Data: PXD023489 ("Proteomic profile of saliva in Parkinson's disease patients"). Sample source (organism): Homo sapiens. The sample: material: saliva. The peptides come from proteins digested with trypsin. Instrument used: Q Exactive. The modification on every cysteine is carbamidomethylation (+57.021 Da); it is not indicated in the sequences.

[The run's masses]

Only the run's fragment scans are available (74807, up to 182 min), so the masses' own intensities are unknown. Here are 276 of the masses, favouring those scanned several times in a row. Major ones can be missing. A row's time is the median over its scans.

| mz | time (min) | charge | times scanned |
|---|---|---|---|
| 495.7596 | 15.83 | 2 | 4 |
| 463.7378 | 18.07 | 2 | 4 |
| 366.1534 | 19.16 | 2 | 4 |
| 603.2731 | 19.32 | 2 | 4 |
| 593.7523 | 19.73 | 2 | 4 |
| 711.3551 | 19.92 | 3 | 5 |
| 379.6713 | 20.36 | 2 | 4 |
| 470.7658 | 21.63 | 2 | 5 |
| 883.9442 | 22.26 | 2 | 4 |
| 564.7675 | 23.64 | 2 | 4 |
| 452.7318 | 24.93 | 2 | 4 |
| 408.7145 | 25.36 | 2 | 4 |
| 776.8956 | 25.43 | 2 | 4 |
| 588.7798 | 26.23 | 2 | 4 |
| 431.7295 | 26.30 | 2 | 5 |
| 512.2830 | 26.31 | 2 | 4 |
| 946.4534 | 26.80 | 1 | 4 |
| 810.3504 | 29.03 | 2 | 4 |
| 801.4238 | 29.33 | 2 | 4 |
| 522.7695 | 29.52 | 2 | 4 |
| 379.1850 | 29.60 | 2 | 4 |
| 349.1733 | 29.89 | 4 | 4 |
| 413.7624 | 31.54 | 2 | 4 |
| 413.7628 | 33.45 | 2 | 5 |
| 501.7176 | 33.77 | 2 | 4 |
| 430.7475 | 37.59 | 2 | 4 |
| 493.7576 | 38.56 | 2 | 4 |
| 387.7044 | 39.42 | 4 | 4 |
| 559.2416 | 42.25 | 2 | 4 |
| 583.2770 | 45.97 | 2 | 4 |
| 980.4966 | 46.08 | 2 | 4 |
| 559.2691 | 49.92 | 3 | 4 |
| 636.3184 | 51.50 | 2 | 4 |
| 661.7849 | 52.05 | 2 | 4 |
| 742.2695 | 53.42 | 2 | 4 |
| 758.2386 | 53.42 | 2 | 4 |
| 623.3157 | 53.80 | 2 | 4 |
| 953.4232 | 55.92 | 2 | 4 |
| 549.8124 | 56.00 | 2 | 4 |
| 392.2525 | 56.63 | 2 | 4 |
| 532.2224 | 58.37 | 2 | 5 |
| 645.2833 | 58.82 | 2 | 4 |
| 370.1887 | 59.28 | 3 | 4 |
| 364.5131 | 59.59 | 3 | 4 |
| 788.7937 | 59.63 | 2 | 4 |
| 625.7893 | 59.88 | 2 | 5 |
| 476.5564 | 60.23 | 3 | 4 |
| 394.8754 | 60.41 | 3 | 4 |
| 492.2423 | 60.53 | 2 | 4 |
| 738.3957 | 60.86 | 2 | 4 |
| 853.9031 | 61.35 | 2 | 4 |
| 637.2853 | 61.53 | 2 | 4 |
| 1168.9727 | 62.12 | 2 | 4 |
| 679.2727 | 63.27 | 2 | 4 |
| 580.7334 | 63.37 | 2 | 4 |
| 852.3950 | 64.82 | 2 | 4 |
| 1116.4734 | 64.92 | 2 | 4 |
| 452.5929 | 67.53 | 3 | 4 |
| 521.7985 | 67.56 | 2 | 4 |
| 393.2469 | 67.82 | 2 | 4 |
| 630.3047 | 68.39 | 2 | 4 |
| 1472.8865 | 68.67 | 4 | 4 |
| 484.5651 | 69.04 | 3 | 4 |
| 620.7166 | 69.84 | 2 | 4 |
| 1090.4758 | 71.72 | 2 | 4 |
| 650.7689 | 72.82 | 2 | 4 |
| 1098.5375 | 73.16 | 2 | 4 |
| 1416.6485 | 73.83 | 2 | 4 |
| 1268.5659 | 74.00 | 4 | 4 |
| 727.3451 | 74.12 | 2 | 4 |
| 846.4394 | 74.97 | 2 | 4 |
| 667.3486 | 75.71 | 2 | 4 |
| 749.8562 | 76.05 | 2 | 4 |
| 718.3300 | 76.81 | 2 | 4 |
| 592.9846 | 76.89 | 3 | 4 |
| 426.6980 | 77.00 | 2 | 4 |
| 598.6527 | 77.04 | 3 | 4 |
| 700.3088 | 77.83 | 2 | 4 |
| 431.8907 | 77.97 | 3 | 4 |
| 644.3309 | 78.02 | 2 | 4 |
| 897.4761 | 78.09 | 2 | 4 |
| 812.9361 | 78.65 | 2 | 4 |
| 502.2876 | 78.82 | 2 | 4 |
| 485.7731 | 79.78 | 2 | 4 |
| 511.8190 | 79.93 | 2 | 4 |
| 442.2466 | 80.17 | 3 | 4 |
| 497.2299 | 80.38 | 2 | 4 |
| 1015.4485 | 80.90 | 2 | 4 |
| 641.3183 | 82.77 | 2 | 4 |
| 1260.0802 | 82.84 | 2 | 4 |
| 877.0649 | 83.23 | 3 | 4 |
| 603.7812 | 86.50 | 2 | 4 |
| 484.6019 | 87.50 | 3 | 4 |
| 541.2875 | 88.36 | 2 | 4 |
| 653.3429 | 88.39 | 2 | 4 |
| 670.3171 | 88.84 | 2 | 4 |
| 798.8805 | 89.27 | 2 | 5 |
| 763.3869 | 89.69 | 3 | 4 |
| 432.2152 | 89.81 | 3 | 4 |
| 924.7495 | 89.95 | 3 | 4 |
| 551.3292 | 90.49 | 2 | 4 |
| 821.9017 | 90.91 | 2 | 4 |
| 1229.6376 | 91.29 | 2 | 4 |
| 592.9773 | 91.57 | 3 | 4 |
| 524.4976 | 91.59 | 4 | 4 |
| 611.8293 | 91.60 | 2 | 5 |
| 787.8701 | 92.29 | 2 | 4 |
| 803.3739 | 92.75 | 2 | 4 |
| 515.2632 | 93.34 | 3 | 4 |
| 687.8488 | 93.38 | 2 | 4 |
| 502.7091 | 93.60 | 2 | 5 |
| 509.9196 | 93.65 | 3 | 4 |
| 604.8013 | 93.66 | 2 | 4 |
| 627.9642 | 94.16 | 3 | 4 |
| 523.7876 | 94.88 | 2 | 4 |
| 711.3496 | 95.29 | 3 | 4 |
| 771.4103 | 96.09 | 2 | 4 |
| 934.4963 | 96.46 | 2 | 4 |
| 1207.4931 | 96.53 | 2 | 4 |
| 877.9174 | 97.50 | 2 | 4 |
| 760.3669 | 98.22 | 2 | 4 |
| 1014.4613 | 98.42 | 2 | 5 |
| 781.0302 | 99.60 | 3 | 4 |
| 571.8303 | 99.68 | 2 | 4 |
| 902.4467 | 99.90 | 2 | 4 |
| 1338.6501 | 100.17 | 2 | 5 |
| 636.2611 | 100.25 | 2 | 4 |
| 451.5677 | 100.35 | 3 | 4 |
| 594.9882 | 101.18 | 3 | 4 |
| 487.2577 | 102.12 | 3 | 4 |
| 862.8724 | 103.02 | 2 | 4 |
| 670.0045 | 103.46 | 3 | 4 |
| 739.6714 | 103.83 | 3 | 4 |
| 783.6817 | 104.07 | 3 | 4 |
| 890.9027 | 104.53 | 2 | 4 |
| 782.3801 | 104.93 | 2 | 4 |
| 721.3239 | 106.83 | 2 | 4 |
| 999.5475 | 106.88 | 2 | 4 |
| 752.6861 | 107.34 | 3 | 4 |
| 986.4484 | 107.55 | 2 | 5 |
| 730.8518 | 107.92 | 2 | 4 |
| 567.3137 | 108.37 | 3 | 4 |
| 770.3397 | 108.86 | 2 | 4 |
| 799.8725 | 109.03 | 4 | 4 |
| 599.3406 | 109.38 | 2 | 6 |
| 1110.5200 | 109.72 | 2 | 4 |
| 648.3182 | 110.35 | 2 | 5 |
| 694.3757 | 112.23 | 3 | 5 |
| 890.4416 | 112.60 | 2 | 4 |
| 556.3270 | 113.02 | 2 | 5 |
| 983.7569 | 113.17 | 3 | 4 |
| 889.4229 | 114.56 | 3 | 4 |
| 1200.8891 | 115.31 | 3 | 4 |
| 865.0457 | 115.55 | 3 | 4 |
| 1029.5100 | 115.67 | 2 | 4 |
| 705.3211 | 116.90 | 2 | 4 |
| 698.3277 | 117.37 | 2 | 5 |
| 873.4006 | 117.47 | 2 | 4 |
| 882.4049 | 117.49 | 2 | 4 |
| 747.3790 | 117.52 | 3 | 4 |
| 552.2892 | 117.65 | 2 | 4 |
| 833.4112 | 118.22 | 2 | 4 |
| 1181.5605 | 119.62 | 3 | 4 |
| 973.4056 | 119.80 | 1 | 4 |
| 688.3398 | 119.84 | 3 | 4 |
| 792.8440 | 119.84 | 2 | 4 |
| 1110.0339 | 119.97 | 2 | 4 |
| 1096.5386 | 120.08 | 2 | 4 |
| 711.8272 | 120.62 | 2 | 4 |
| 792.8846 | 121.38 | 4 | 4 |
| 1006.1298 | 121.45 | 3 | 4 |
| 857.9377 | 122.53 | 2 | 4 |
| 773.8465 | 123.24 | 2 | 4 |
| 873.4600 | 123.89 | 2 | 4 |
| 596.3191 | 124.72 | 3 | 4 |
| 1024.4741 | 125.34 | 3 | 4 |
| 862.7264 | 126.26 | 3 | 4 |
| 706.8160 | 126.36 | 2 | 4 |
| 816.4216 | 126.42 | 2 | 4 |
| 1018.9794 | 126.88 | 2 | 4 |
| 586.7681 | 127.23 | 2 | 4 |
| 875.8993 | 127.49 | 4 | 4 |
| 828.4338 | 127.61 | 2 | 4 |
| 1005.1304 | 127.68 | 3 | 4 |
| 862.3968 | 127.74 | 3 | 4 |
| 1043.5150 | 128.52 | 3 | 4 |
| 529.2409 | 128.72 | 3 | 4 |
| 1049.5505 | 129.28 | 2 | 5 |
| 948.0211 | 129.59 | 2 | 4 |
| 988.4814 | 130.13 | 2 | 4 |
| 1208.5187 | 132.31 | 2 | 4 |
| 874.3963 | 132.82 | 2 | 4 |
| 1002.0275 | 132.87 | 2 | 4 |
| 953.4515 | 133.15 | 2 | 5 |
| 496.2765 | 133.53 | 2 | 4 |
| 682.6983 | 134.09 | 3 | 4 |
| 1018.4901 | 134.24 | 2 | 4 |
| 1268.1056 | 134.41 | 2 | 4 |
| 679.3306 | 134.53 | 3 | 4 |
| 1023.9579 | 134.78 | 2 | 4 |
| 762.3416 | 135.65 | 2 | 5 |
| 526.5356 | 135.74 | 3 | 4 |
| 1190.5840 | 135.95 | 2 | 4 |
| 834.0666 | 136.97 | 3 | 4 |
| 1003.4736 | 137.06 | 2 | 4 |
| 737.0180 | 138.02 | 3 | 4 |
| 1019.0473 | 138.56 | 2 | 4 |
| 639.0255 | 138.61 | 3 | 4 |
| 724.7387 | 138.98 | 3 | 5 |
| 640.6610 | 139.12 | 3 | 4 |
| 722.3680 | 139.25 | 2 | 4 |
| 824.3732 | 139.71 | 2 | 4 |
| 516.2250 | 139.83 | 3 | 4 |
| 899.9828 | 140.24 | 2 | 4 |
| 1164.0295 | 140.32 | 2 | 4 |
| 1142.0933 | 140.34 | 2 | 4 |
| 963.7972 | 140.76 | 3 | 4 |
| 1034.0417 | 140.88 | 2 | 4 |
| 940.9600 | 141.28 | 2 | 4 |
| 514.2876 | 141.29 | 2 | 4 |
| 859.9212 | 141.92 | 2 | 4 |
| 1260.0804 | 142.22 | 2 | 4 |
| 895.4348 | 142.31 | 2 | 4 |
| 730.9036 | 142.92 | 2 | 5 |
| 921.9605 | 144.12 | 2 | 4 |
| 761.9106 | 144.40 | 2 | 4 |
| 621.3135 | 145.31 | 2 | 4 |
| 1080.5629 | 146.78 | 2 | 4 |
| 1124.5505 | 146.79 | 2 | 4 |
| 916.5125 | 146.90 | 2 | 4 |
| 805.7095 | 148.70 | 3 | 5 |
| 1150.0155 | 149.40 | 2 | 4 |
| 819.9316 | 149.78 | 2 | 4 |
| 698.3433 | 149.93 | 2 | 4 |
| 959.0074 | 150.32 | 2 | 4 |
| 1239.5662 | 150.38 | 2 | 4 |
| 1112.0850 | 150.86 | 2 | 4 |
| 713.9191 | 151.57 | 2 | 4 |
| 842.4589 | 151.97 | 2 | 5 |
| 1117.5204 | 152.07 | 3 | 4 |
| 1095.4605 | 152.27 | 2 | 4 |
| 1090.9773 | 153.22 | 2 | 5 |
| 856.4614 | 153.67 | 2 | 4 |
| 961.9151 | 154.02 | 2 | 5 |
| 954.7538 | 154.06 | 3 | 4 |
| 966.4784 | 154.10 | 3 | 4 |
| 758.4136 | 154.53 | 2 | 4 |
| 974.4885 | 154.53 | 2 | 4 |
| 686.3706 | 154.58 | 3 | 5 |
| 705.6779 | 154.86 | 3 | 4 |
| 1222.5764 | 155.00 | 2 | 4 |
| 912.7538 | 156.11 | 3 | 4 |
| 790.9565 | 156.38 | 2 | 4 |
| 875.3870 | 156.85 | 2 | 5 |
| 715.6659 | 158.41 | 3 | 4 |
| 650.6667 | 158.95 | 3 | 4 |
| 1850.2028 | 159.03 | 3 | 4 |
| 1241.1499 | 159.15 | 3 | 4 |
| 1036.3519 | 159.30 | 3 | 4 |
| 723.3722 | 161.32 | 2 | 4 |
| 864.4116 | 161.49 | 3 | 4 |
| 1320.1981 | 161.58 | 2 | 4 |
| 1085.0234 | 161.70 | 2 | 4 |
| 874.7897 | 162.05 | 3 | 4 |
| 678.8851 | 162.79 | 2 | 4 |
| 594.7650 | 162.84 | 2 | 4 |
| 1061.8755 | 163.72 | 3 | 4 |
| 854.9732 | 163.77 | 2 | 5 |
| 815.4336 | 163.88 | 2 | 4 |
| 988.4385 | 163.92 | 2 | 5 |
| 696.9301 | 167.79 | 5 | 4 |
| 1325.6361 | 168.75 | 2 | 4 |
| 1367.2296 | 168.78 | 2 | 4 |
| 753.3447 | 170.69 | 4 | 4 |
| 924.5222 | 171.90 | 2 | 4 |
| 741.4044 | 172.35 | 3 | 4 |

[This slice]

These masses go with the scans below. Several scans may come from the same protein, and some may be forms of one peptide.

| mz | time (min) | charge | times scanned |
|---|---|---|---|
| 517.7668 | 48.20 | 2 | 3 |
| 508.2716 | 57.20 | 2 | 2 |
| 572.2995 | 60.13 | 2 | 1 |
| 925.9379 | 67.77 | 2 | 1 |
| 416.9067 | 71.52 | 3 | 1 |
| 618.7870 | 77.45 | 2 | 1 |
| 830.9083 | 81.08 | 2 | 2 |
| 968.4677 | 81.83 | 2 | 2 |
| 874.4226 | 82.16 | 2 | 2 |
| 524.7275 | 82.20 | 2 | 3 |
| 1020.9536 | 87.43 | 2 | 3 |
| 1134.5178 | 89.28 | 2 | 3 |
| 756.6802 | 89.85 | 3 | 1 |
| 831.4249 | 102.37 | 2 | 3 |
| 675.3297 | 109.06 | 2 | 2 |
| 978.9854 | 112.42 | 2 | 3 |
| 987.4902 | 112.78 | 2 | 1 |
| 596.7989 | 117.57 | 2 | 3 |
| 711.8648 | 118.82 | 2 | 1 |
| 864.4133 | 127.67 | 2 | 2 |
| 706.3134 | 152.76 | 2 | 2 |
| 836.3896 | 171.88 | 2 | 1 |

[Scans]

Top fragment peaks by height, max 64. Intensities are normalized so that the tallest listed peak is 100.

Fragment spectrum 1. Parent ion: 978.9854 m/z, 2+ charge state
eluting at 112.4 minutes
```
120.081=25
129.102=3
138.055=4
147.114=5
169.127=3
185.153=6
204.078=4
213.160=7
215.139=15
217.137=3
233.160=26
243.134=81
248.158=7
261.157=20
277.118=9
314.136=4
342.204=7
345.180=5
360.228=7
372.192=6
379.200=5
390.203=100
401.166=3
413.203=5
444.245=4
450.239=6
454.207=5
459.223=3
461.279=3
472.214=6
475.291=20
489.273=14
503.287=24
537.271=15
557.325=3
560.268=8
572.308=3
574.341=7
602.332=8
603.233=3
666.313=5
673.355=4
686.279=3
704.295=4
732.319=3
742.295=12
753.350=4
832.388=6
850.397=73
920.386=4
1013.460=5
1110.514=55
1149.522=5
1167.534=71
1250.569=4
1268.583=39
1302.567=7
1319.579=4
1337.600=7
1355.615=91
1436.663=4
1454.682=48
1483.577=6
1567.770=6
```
Peak annotations: 147.114 is y1, 248.158 is y2, 379.200 is y3, 450.239 is y4, 537.271 is y5, 666.313 is y6, 753.350 is y7, 850.397 is y8, 1013.460 is y9, 1110.514 is y10, 1167.534 is y11, 1268.583 is y12, 1355.615 is y13, 1454.682 is y14, 1567.770 is y15, 243.134 is b2, 390.203 is b3, 503.287 is b4, 129.102 is y1-H2O, 832.388 is y8-H2O, 1149.522 is y11-H2O, 1250.569 is y12-H2O, 1337.600 is y13-H2O, 1436.663 is y14-H2O, 372.192 is b3-H2O, 215.139 is a2, 475.291 is a4, 213.160 is int(IV), 277.118 is int(EF), 314.136 is int(PSE), 345.180 is int(VSTG), 360.228 is int(FIV), 401.166 is int(PSES), 489.273 is int(EFIV), 120.081 is imm. F
Suggested sequence: LEFIVSTGPYPSESAMTK
Probability: 99%
Protein: Protein-glutamine gamma-glutamyltransferase E (TGM3, Q08188)

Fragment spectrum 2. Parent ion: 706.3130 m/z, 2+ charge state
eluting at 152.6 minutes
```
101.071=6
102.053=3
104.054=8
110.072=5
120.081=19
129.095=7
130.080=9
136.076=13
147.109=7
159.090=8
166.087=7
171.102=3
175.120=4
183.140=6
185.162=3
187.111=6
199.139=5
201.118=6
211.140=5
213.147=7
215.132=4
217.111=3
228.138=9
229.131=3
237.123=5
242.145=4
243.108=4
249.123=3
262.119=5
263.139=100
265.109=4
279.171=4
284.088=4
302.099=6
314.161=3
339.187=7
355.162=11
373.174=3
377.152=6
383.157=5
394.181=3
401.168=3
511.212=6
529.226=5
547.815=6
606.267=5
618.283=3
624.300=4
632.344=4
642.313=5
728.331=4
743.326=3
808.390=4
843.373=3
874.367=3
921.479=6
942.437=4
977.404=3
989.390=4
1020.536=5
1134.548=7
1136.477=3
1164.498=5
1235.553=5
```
Peak annotations: 166.087 is y1, 263.139 is y2, 394.181 is y3, 302.099 is b3, 401.168 is b4, 529.226 is b5, 642.313 is b6, 284.088 is b3-H2O, 383.157 is b4-H2O, 511.212 is b5-H2O, 624.300 is b6-H2O, 102.053 is a1, 373.174 is a4, 262.119 is int(NF), 101.071 is imm. Q, 104.054 is imm. M, 120.081 is imm. F
Suggested sequence: EGDVQLNFDMPF
Probability: 99%
Protein: Protein-glutamine gamma-glutamyltransferase E (TGM3, Q08188)

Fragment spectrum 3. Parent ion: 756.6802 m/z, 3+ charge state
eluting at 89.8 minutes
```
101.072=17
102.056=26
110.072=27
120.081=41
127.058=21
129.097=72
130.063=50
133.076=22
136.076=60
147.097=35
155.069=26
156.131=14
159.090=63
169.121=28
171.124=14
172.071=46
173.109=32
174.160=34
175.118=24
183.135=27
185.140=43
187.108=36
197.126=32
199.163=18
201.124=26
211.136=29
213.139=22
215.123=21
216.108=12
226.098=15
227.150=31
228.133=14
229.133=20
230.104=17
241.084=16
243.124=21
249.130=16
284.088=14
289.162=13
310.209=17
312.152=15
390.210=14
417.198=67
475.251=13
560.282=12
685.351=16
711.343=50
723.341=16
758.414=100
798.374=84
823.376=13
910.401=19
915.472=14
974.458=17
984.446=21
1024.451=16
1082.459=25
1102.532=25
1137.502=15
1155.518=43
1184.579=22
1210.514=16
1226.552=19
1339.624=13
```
Peak annotations: 175.118 is y1, 289.162 is y3, 390.210 is y4, 711.343 is y7, 798.374 is y8, 984.446 is y9, 1155.518 is y11, 1226.552 is y12, 1339.624 is y13, 228.133 is b2, 1137.502 is y11-H2O, 136.076 is imm. Y, 159.090 is imm. W
Suggested sequence: INSNDDNGVLAGNWSGTYTGGR
Probability: 90%
Protein: Protein-glutamine gamma-glutamyltransferase E (TGM3, Q08188)

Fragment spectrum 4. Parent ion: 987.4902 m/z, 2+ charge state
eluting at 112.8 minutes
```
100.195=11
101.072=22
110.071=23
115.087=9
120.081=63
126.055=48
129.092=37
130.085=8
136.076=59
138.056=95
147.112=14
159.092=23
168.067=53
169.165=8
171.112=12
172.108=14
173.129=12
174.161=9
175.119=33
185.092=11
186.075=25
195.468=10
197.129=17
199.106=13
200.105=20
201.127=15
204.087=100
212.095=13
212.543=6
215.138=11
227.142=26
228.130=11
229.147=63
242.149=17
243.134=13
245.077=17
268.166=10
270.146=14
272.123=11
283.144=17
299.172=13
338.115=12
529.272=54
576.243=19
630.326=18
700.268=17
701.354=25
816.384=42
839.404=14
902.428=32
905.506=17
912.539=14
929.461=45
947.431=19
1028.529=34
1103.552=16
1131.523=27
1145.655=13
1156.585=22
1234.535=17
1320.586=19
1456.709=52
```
Peak annotations: 175.119 is y1, 529.272 is y4, 630.326 is y5, 701.354 is y6, 816.384 is y7, 929.461 is y8, 1028.529 is y9, 1156.585 is y10, 1456.709 is y13, 902.428 is y16++, 171.112 is b2, 268.166 is b3, 270.146 is int(ATP), 101.072 is imm. Q, 136.076 is imm. Y, 159.092 is imm. W
Suggested sequence: LGPSYGGWQVLDATPQER
Probability: 99%
Protein: Protein-glutamine gamma-glutamyltransferase E (TGM3, Q08188)

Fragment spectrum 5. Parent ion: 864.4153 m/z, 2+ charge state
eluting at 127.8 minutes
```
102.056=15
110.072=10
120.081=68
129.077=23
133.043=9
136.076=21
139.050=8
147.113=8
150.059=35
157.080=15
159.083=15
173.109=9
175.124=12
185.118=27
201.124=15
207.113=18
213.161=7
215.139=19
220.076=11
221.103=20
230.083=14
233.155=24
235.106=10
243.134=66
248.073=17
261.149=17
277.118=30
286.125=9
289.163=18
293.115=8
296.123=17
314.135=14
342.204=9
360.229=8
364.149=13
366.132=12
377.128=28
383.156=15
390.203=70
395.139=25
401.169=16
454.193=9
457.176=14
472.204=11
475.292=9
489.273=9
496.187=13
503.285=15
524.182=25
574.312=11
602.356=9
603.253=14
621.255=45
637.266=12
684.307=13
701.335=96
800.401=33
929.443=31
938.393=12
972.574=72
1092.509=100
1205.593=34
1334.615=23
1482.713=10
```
Against scan 1, the neutral mass is about 229.14 Da lighter. Recurring here: scan 1's b2, b3 and b4. Shifted by that mass: scan 1's y3 to 150.059 (y1 here), y8 to 621.255 (y6 here), y11 to 938.393 (y9 here).
Peak annotations: 150.059 is y1, 621.255 is y6, 938.393 is y9, 243.134 is b2, 390.203 is b3, 503.285 is b4, 602.356 is b5, 215.139 is a2, 475.292 is a4, 296.123 is int(PSE-H2O), 314.135 is int(PSE), 360.229 is int(FIV), 401.169 is int(PSES), 472.204 is int(PSESA), 489.273 is int(EFIV), 102.056 is imm. E, 120.081 is imm. F, 136.076 is imm. Y
Suggested sequence: LEFIVSTGPYPSESAM
Probability: 85%
Protein: Protein-glutamine gamma-glutamyltransferase E (TGM3, Q08188)

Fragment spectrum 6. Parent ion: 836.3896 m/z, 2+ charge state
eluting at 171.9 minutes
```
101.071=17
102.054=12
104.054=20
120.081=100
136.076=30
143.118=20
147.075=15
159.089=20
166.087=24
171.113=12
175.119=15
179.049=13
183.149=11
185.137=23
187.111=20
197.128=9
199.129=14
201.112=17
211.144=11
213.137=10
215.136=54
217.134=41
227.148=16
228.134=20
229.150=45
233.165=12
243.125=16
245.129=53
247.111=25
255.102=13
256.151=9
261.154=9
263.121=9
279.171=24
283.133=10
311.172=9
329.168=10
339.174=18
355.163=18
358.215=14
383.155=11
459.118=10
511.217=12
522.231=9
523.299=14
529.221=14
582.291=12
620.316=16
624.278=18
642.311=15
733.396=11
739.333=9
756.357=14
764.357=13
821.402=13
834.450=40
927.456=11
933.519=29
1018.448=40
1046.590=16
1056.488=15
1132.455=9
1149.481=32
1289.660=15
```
Compared with scan 2, the neutral mass is about 260.15 Da heavier. Shared peaks include scan 2's b5, b6 and y1. Shifted by that mass: scan 2's y2 to 523.299 (y4 here).
Peak annotations: 166.087 is y1, 279.171 is y2, 523.299 is y4, 529.221 is b5, 642.311 is b6, 756.357 is b7, 1018.448 is b9, 1149.481 is b10, 383.155 is b4-H2O, 511.217 is b5-H2O, 739.333 is b7-NH3, 1132.455 is b10-NH3, 102.054 is a1, 358.215 is int(PFI), 101.071 is imm. Q, 104.054 is imm. M, 120.081 is imm. F
Suggested sequence: EGDVQLNFDMPFIF
Probability: 99%
Protein: Protein-glutamine gamma-glutamyltransferase E (TGM3, Q08188)

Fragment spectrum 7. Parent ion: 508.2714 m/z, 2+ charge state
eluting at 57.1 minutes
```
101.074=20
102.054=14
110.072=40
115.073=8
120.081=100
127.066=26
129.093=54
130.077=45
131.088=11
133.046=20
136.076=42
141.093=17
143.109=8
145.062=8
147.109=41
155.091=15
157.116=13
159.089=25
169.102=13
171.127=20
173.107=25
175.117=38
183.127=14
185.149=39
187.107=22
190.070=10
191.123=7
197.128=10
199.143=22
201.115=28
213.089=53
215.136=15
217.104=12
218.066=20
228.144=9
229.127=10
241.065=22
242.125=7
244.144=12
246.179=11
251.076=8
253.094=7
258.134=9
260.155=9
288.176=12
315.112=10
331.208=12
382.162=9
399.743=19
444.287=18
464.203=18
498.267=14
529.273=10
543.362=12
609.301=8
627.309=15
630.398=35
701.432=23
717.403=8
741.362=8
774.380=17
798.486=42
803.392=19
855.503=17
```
Peak annotations: 175.117 is y1, 331.208 is y3, 444.287 is y4, 543.362 is y5, 630.398 is y6, 701.432 is y7, 798.486 is y8, 399.743 is y8++, 855.503 is y9, 315.112 is b3, 133.046 is a1
Suggested sequence: CGPASVIGVR
Probability: 99%
Protein: Protein-glutamine gamma-glutamyltransferase E (TGM3, Q08188)

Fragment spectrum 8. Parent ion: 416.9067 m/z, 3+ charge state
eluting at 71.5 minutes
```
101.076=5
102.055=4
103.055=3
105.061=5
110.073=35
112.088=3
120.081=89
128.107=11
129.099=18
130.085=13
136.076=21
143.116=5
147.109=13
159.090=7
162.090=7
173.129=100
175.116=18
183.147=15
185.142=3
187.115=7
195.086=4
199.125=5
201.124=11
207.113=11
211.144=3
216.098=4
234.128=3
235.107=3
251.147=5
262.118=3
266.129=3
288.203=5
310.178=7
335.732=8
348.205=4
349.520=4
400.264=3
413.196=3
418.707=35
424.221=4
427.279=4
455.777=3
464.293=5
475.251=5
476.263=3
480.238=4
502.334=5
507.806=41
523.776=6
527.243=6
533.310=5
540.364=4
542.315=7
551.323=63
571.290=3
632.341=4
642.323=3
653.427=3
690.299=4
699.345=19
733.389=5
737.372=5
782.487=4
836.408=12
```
Peak annotations: 175.116 is y1, 400.264 is y6++, 464.293 is y7++, 507.806 is y8++, 551.323 is y9++, 235.107 is b2, 427.279 is y3-NH3, 540.364 is y4-NH3, 782.487 is y6-NH3, 455.777 is y7-NH3++, 542.315 is y9-H2O++, 207.113 is a2, 102.055 is imm. E, 112.088 is imm. R-NH3, 120.081 is imm. F
Suggested sequence: FSSQELILRR
Probability: 99%
Protein: Protein-glutamine gamma-glutamyltransferase E (TGM3, Q08188)

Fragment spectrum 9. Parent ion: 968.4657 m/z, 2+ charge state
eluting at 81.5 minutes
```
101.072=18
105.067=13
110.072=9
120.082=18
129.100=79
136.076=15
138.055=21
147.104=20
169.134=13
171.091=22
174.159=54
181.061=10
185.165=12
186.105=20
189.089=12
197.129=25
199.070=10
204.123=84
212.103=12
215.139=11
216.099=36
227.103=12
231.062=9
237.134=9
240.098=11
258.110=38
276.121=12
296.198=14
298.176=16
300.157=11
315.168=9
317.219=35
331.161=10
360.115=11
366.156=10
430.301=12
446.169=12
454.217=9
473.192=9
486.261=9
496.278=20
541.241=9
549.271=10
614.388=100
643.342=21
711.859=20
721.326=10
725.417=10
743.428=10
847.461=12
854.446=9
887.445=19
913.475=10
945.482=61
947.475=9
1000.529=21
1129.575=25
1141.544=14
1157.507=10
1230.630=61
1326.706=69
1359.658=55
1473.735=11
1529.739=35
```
Peak annotations: 317.219 is y3, 430.301 is y4, 614.388 is y6, 743.428 is y7, 1000.529 is y9, 1129.575 is y10, 1230.630 is y11, 1359.658 is y12, 1529.739 is y14, 189.089 is b2, 276.121 is b3, 725.417 is y7-H2O, 854.446 is y8-NH3, 258.110 is b3-H2O, 446.169 is b5-H2O, 298.176 is int(PSI), 300.157 is int(GLE), 101.072 is imm. Q
Suggested sequence: TSSMGLETEEQEPSIIGK
Probability: 99%
Protein: Protein-glutamine gamma-glutamyltransferase E (TGM3, Q08188)

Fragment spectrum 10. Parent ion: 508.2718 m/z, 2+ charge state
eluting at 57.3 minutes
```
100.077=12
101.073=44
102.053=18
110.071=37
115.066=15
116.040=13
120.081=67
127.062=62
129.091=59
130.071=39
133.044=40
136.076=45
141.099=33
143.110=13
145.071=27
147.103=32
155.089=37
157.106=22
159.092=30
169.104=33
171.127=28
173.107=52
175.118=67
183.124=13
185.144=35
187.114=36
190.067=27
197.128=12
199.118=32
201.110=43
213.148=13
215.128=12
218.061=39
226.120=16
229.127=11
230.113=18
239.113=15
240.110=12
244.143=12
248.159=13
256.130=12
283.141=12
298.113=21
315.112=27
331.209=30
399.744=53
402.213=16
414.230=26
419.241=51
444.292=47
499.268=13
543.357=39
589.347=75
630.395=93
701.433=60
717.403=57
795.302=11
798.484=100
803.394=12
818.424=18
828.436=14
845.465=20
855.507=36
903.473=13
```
Same precursor as scan 7 and at about the same time. The peaks in common include that scan's y3, y4, y5, y6, y7, y8, y8++ and y9.
Peak annotations: 175.118 is y1, 331.209 is y3, 444.292 is y4, 543.357 is y5, 630.395 is y6, 701.433 is y7, 798.484 is y8, 399.744 is y8++, 855.507 is y9, 218.061 is b2, 315.112 is b3, 133.044 is a1, 190.067 is a2, 499.268 is prec-H2O++, 226.120 is int(GPA), 256.130 is int(PAS)
Suggested sequence: CGPASVIGVR
Probability: 99%
Protein: Protein-glutamine gamma-glutamyltransferase E (TGM3, Q08188)

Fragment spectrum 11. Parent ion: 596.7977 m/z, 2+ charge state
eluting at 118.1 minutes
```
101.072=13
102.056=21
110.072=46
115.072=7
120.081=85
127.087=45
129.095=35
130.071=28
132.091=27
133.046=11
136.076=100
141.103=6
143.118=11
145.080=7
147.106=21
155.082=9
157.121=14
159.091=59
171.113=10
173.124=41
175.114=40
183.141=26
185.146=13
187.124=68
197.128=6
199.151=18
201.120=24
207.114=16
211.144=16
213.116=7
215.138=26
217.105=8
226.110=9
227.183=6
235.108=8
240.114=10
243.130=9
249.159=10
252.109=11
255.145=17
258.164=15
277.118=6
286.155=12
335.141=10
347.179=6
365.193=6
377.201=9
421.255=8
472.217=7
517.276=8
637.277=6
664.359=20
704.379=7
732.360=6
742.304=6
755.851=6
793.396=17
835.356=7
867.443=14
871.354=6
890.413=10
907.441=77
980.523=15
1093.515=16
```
Peak annotations: 421.255 is y3, 664.359 is y5, 793.396 is y6, 907.441 is y7, 1093.515 is y8, 286.155 is b2, 890.413 is y7-NH3, 258.164 is a2, 102.056 is imm. E, 120.081 is imm. F, 159.091 is imm. W
Suggested sequence: VWNEGWFVR
Probability: 99%
Protein: Protein-glutamine gamma-glutamyltransferase E (TGM3, Q08188)

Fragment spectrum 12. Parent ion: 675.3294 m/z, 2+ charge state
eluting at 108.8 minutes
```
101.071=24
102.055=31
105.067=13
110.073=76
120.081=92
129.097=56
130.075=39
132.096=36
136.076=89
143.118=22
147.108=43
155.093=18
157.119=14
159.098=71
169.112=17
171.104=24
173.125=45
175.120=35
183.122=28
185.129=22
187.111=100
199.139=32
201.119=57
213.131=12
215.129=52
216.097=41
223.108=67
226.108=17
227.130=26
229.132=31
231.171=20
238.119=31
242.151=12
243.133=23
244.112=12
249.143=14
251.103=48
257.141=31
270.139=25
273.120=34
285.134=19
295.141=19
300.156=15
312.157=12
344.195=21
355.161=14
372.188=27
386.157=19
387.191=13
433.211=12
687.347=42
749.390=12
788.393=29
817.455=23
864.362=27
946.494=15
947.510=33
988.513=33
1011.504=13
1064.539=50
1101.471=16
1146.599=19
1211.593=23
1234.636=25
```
Peak annotations: 231.171 is y2, 216.097 is b2, 273.120 is b3, 372.188 is b4, 864.362 is b8, 355.161 is b4-NH3, 1101.471 is b11-H2O, 344.195 is a4, 101.071 is imm. Q, 120.081 is imm. F
Suggested sequence: SQGVFQCGPASVI
Probability: 75%
Protein: Protein-glutamine gamma-glutamyltransferase E (TGM3, Q08188), if the peptide is right

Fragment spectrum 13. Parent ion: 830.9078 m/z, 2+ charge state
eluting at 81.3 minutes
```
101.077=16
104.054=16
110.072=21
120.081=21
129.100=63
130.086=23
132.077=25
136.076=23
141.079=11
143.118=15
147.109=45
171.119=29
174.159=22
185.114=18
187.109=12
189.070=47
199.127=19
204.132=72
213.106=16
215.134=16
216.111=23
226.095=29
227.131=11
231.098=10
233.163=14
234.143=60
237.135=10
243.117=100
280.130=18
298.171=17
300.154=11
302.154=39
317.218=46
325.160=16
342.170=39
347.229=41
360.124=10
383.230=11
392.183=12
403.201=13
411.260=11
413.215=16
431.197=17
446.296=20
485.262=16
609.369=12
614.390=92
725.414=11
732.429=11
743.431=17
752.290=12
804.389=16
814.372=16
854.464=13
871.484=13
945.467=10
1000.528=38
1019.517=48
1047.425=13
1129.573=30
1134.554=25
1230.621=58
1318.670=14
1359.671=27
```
Against scan 9, the neutral mass is about 275.12 Da lighter. Shared peaks include scan 9's y3, y6, y7, y9, y10, y11 and y12.
Peak annotations: 204.132 is y2, 317.218 is y3, 614.390 is y6, 743.431 is y7, 871.484 is y8, 1000.528 is y9, 1129.573 is y10, 1230.621 is y11, 1359.671 is y12, 189.070 is b2, 302.154 is b3, 431.197 is b4, 1047.425 is b9, 130.086 is y1-NH3, 187.109 is y2-NH3, 725.414 is y7-H2O, 854.464 is y8-NH3, 403.201 is a4, 300.154 is int(GLE), 411.260 is int(PSII), 104.054 is imm. M
Suggested sequence: MGLETEEQEPSIIGK
Probability: 99%
Protein: Protein-glutamine gamma-glutamyltransferase E (TGM3, Q08188)

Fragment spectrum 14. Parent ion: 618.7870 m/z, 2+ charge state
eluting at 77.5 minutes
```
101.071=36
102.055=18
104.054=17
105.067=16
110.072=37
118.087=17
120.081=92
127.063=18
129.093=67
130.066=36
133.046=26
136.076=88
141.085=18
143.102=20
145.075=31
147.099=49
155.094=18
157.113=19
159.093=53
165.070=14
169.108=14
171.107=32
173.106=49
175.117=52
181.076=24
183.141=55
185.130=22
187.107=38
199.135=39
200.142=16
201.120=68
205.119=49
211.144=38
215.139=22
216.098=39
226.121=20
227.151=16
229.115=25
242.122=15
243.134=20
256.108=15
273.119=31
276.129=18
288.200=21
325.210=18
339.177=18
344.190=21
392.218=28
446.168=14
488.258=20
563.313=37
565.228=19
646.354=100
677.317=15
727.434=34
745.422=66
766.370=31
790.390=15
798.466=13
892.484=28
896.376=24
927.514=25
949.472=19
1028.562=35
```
Peak annotations: 118.087 is y1, 205.119 is y2, 216.098 is b2, 273.119 is b3, 187.107 is y2-H2O, 101.071 is imm. Q, 120.081 is imm. F
Suggested sequence: SQGVFQCGPASV
Probability: 40%
Protein: Protein-glutamine gamma-glutamyltransferase E (TGM3, Q08188), if the peptide is right

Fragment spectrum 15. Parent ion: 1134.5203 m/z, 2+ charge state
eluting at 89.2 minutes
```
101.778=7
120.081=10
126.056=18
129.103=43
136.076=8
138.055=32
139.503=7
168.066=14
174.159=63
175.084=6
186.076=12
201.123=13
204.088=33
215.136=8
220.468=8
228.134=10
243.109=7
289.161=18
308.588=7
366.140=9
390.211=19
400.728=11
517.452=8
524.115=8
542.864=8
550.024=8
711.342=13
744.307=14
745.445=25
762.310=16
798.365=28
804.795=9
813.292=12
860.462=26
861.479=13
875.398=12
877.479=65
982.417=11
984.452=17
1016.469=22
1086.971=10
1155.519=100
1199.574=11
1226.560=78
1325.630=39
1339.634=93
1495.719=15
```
Same neutral mass as scan 3, in a different charge state. The peaks in common include that scan's y3, y4, y7, y8, y9, y11, y12 and y13.
Peak annotations: 289.161 is y3, 390.211 is y4, 711.342 is y7, 798.365 is y8, 984.452 is y9, 1155.519 is y11, 1226.560 is y12, 1339.634 is y13, 1495.719 is y15, 228.134 is b2, 813.292 is b8-NH3, 243.109 is int(AGN), 136.076 is imm. Y
Suggested sequence: INSNDDNGVLAGNWSGTYTGGR
Probability: 90%
Protein: Protein-glutamine gamma-glutamyltransferase E (TGM3, Q08188)

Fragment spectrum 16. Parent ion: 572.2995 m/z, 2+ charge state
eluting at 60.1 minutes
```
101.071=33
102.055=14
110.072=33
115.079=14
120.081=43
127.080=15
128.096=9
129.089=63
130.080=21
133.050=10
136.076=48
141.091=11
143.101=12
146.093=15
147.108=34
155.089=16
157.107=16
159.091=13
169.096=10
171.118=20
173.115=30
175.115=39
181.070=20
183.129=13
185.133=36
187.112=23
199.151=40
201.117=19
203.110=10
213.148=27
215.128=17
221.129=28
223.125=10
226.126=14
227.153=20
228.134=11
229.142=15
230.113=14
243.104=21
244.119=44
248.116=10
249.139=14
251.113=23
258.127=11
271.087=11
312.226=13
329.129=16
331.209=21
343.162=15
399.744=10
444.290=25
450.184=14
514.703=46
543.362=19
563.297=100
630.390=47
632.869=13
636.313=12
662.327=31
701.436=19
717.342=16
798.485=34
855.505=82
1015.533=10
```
Compared with scan 10, this peptide measures about 128.06 Da heavier. The peaks in common include that scan's y3, y4, y5, y6, y7, y8, y8++ and y9.
Peak annotations: 331.209 is y3, 444.290 is y4, 543.362 is y5, 630.390 is y6, 701.436 is y7, 798.485 is y8, 399.744 is y8++, 855.505 is y9, 1015.533 is y10, 157.107 is y1-H2O, 271.087 is b2-H2O, 101.071 is a1, 563.297 is prec-H2O++
Suggested sequence: QCGPASVIGVR
Probability: 99%
Protein: Protein-glutamine gamma-glutamyltransferase E (TGM3, Q08188)

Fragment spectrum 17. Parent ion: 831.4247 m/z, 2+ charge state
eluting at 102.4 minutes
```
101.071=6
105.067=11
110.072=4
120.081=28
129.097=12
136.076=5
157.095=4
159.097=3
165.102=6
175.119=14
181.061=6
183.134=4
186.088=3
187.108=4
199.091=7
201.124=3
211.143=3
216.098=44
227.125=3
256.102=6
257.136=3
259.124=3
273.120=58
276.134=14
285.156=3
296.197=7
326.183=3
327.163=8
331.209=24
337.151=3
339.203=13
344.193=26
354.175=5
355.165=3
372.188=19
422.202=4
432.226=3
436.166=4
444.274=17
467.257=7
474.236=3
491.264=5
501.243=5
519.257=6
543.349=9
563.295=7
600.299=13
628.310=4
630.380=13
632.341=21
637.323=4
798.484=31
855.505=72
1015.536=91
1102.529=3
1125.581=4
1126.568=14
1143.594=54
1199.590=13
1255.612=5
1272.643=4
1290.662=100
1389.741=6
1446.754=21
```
Relative to scan 16, the neutral mass is about 518.25 Da heavier. Shared peaks include scan 16's y3, y8, y9 and y10.
Peak annotations: 175.119 is y1, 331.209 is y3, 798.484 is y8, 855.505 is y9, 1015.536 is y10, 1143.594 is y11, 1290.662 is y12, 1389.741 is y13, 1446.754 is y14, 216.098 is b2, 273.120 is b3, 372.188 is b4, 519.257 is b5, 1125.581 is y11-H2O, 1126.568 is y11-NH3, 563.295 is y11-H2O++, 1272.643 is y12-H2O, 637.323 is y12-NH3++, 354.175 is b4-H2O, 355.165 is b4-NH3, 501.243 is b5-H2O, 344.193 is a4, 491.264 is a5, 186.088 is int(QG), 187.108 is int(SV), 276.134 is int(FQ), 285.156 is int(QGV), 432.226 is int(QGVF), 436.166 is int(FQC), 101.071 is imm. Q, 120.081 is imm. F
Suggested sequence: SQGVFQCGPASVIGVR
Probability: 99%
Protein: Protein-glutamine gamma-glutamyltransferase E (TGM3, Q08188)

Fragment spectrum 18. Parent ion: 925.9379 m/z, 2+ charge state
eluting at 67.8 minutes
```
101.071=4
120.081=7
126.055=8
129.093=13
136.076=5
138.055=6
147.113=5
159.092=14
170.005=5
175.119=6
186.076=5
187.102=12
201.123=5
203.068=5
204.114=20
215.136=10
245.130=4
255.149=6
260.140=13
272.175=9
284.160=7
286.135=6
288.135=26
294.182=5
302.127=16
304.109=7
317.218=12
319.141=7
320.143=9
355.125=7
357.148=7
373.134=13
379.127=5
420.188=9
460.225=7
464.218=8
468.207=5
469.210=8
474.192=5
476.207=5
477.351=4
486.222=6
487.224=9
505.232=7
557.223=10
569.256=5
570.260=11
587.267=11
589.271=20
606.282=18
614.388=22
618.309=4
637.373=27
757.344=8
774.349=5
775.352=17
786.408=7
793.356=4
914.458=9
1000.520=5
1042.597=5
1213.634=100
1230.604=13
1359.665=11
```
Against scan 9, the neutral mass is about 85.06 Da lighter. Recurring here: that scan's y3, y6, y9, y11 and y12.
Peak annotations: 147.113 is y1, 317.218 is y3, 614.388 is y6, 1000.520 is y9, 1230.604 is y11, 1359.665 is y12, 379.127 is b4, 101.071 is imm. Q
Suggested sequence: SSM[+15.9949]GLETEEQEPSIIGK
Probability: 90%
Protein: Protein-glutamine gamma-glutamyltransferase E (TGM3, Q08188)

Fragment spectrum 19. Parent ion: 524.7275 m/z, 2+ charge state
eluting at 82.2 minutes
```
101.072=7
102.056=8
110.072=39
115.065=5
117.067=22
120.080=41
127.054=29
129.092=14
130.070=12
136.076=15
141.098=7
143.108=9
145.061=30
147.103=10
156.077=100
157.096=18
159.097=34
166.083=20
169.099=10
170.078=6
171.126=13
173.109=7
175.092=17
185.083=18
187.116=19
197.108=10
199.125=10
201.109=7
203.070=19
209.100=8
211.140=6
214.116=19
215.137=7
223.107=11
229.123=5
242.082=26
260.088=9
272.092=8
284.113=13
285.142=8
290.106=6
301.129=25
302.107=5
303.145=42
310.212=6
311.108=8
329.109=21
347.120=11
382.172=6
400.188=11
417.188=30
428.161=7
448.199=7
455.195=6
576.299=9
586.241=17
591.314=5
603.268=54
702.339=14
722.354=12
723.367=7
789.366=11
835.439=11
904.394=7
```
Peak annotations: 156.077 is y1, 303.145 is y2, 417.188 is y3, 603.268 is y4, 702.339 is y5, 789.366 is y6, 904.394 is y7, 145.061 is b2, 260.088 is b3, 347.120 is b4, 586.241 is y4-NH3, 329.109 is b4-H2O, 117.067 is a2, 301.129 is int(WN), 448.199 is int(WNF), 110.072 is imm. H, 120.080 is imm. F
Suggested sequence: GSDSVWNFH
Probability: 99%
Protein: Protein-glutamine gamma-glutamyltransferase E (TGM3, Q08188)

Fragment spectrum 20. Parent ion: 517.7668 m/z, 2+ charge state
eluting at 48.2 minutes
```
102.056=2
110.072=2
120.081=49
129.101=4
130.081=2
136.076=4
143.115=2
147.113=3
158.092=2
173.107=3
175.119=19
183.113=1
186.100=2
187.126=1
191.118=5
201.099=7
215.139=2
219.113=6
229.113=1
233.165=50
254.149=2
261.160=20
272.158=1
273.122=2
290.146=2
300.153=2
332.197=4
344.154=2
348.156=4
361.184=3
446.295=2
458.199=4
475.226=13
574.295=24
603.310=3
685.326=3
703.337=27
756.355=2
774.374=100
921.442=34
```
Peak annotations: 175.119 is y1, 290.146 is y2, 361.184 is y3, 475.226 is y4, 574.295 is y5, 703.337 is y6, 774.374 is y7, 921.442 is y8, 261.160 is b2, 332.197 is b3, 158.092 is y1-NH3, 273.122 is y2-NH3, 344.154 is y3-NH3, 458.199 is y4-NH3, 229.113 is y4-H2O++, 685.326 is y6-H2O, 233.165 is a2, 191.118 is int(FA-CO), 219.113 is int(FA), 348.156 is int(FAE), 102.056 is imm. E, 120.081 is imm. F
Suggested sequence: IFAEVNADR
Probability: 99%
Protein: Protein-glutamine gamma-glutamyltransferase E (TGM3, Q08188)

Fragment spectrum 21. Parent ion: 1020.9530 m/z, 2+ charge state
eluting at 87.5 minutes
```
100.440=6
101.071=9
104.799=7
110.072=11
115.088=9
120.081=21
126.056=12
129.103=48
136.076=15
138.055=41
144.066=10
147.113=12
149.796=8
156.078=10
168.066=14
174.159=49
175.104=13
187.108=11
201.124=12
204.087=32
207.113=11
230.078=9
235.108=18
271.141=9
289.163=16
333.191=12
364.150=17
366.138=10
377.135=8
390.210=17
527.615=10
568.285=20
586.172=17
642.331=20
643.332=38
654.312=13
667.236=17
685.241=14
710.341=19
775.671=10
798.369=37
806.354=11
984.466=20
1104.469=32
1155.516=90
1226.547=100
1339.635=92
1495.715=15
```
Against scan 3, the neutral mass is about 227.13 Da lighter. The peaks in common include scan 3's y3, y4, y8, y9, y11, y12 and y13.
Peak annotations: 289.163 is y3, 390.210 is y4, 654.312 is y6, 798.369 is y8, 984.466 is y9, 1155.516 is y11, 1226.547 is y12, 1339.635 is y13, 1495.715 is y15, 586.172 is b6-NH3, 685.241 is b7-NH3, 230.078 is int(ND), 271.141 is int(NGV), 136.076 is imm. Y
Suggested sequence: SNDDNGVLAGNWSGTYTGGR
Probability: 90%
Protein: Protein-glutamine gamma-glutamyltransferase E (TGM3, Q08188)

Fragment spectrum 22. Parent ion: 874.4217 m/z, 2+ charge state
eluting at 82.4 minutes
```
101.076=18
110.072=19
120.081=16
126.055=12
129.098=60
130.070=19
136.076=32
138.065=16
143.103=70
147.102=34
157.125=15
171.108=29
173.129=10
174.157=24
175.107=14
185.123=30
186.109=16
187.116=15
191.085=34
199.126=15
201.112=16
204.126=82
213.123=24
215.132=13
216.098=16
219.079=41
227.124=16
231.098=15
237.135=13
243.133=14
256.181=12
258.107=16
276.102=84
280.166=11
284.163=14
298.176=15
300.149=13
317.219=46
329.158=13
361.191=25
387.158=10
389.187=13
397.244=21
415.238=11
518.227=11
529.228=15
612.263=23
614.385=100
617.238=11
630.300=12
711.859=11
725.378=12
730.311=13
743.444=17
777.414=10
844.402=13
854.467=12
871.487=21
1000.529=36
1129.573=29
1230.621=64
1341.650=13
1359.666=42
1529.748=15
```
Against scan 13, the neutral mass is about 87.03 Da heavier. Recurring here: scan 13's y3, y6, y8, y9, y10, y11 and y12. Moved by the same mass: scan 13's b2 to 276.102 (b3 here), b3 to 389.187 (b4 here), b4 to 518.227 (b5 here).
Peak annotations: 317.219 is y3, 614.385 is y6, 871.487 is y8, 1000.529 is y9, 1129.573 is y10, 1230.621 is y11, 1359.666 is y12, 1529.748 is y14, 219.079 is b2, 276.102 is b3, 389.187 is b4, 518.227 is b5, 854.467 is y8-NH3, 1341.650 is y12-H2O, 730.311 is b7-H2O, 191.085 is a2, 361.191 is a4, 280.166 is int(PSI-H2O), 298.176 is int(PSI)
Suggested sequence: SMGLETEEQEPSIIGK
Probability: 99%
Protein: Protein-glutamine gamma-glutamyltransferase E (TGM3, Q08188)

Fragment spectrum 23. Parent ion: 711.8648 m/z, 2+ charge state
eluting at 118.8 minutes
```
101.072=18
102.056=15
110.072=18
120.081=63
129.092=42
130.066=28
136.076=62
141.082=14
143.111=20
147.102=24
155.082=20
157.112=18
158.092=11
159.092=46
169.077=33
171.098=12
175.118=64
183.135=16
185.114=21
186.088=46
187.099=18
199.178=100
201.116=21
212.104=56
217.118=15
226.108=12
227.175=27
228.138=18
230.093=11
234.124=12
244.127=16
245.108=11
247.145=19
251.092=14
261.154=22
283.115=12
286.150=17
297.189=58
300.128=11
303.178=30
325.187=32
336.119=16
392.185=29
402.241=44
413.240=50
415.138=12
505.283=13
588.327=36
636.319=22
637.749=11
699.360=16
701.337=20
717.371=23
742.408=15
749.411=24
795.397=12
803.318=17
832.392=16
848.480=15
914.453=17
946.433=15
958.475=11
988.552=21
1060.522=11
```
Peak annotations: 261.154 is y2, 505.283 is y4, 636.319 is y5, 749.411 is y6, 848.480 is y7, 186.088 is b2, 300.128 is b3, 244.127 is y2-NH3, 158.092 is a2, 101.072 is imm. Q, 120.081 is imm. F
Suggested sequence: GQNFQVLMIMNK
Probability: 99%
Protein: Protein-glutamine gamma-glutamyltransferase E (TGM3, Q08188)

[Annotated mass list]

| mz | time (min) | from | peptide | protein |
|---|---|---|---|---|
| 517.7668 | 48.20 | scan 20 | IFAEVNADR | TGM3 |
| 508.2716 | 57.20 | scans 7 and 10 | CGPASVIGVR | TGM3 |
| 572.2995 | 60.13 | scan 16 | QCGPASVIGVR | TGM3 |
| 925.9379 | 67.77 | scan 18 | SSM[+15.9949]GLETEEQEPSIIGK | TGM3 |
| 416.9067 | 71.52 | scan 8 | FSSQELILRR | TGM3 |
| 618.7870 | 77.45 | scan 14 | SQGVFQCGPASV (only a guess) | TGM3, if the peptide is right |
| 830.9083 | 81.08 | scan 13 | MGLETEEQEPSIIGK | TGM3 |
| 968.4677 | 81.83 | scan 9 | TSSMGLETEEQEPSIIGK | TGM3 |
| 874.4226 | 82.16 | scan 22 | SMGLETEEQEPSIIGK | TGM3 |
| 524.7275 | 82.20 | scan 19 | GSDSVWNFH | TGM3 |
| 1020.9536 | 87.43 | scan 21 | SNDDNGVLAGNWSGTYTGGR | TGM3 |
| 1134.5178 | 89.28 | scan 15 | INSNDDNGVLAGNWSGTYTGGR | TGM3 |
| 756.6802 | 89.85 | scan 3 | INSNDDNGVLAGNWSGTYTGGR | TGM3 |
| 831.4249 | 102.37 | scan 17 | SQGVFQCGPASVIGVR | TGM3 |
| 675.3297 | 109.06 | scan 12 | SQGVFQCGPASVI (uncertain) | TGM3, if the peptide is right |
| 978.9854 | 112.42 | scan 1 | LEFIVSTGPYPSESAMTK | TGM3 |
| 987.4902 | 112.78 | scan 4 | LGPSYGGWQVLDATPQER | TGM3 |
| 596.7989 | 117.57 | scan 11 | VWNEGWFVR | TGM3 |
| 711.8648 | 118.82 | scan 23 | GQNFQVLMIMNK | TGM3 |
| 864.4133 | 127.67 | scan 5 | LEFIVSTGPYPSESAM | TGM3 |
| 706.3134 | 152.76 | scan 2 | EGDVQLNFDMPF | TGM3 |
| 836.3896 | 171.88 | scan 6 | EGDVQLNFDMPFIF | TGM3 |

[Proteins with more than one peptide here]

- Scans 1, 2, 3, 4, 5, 6, 7, 8, 9, 10, 11, 13, 15, 16, 17, 18, 19, 20, 21, 22 and 23: 19 peptides of Protein-glutamine gamma-glutamyltransferase E (TGM3, Q08188). These scans cover residues 25-46, 54-71, 224-245, 323-340, 343-397 and 469-486 of its 693 residues. Scans 12 and 14 may belong here too.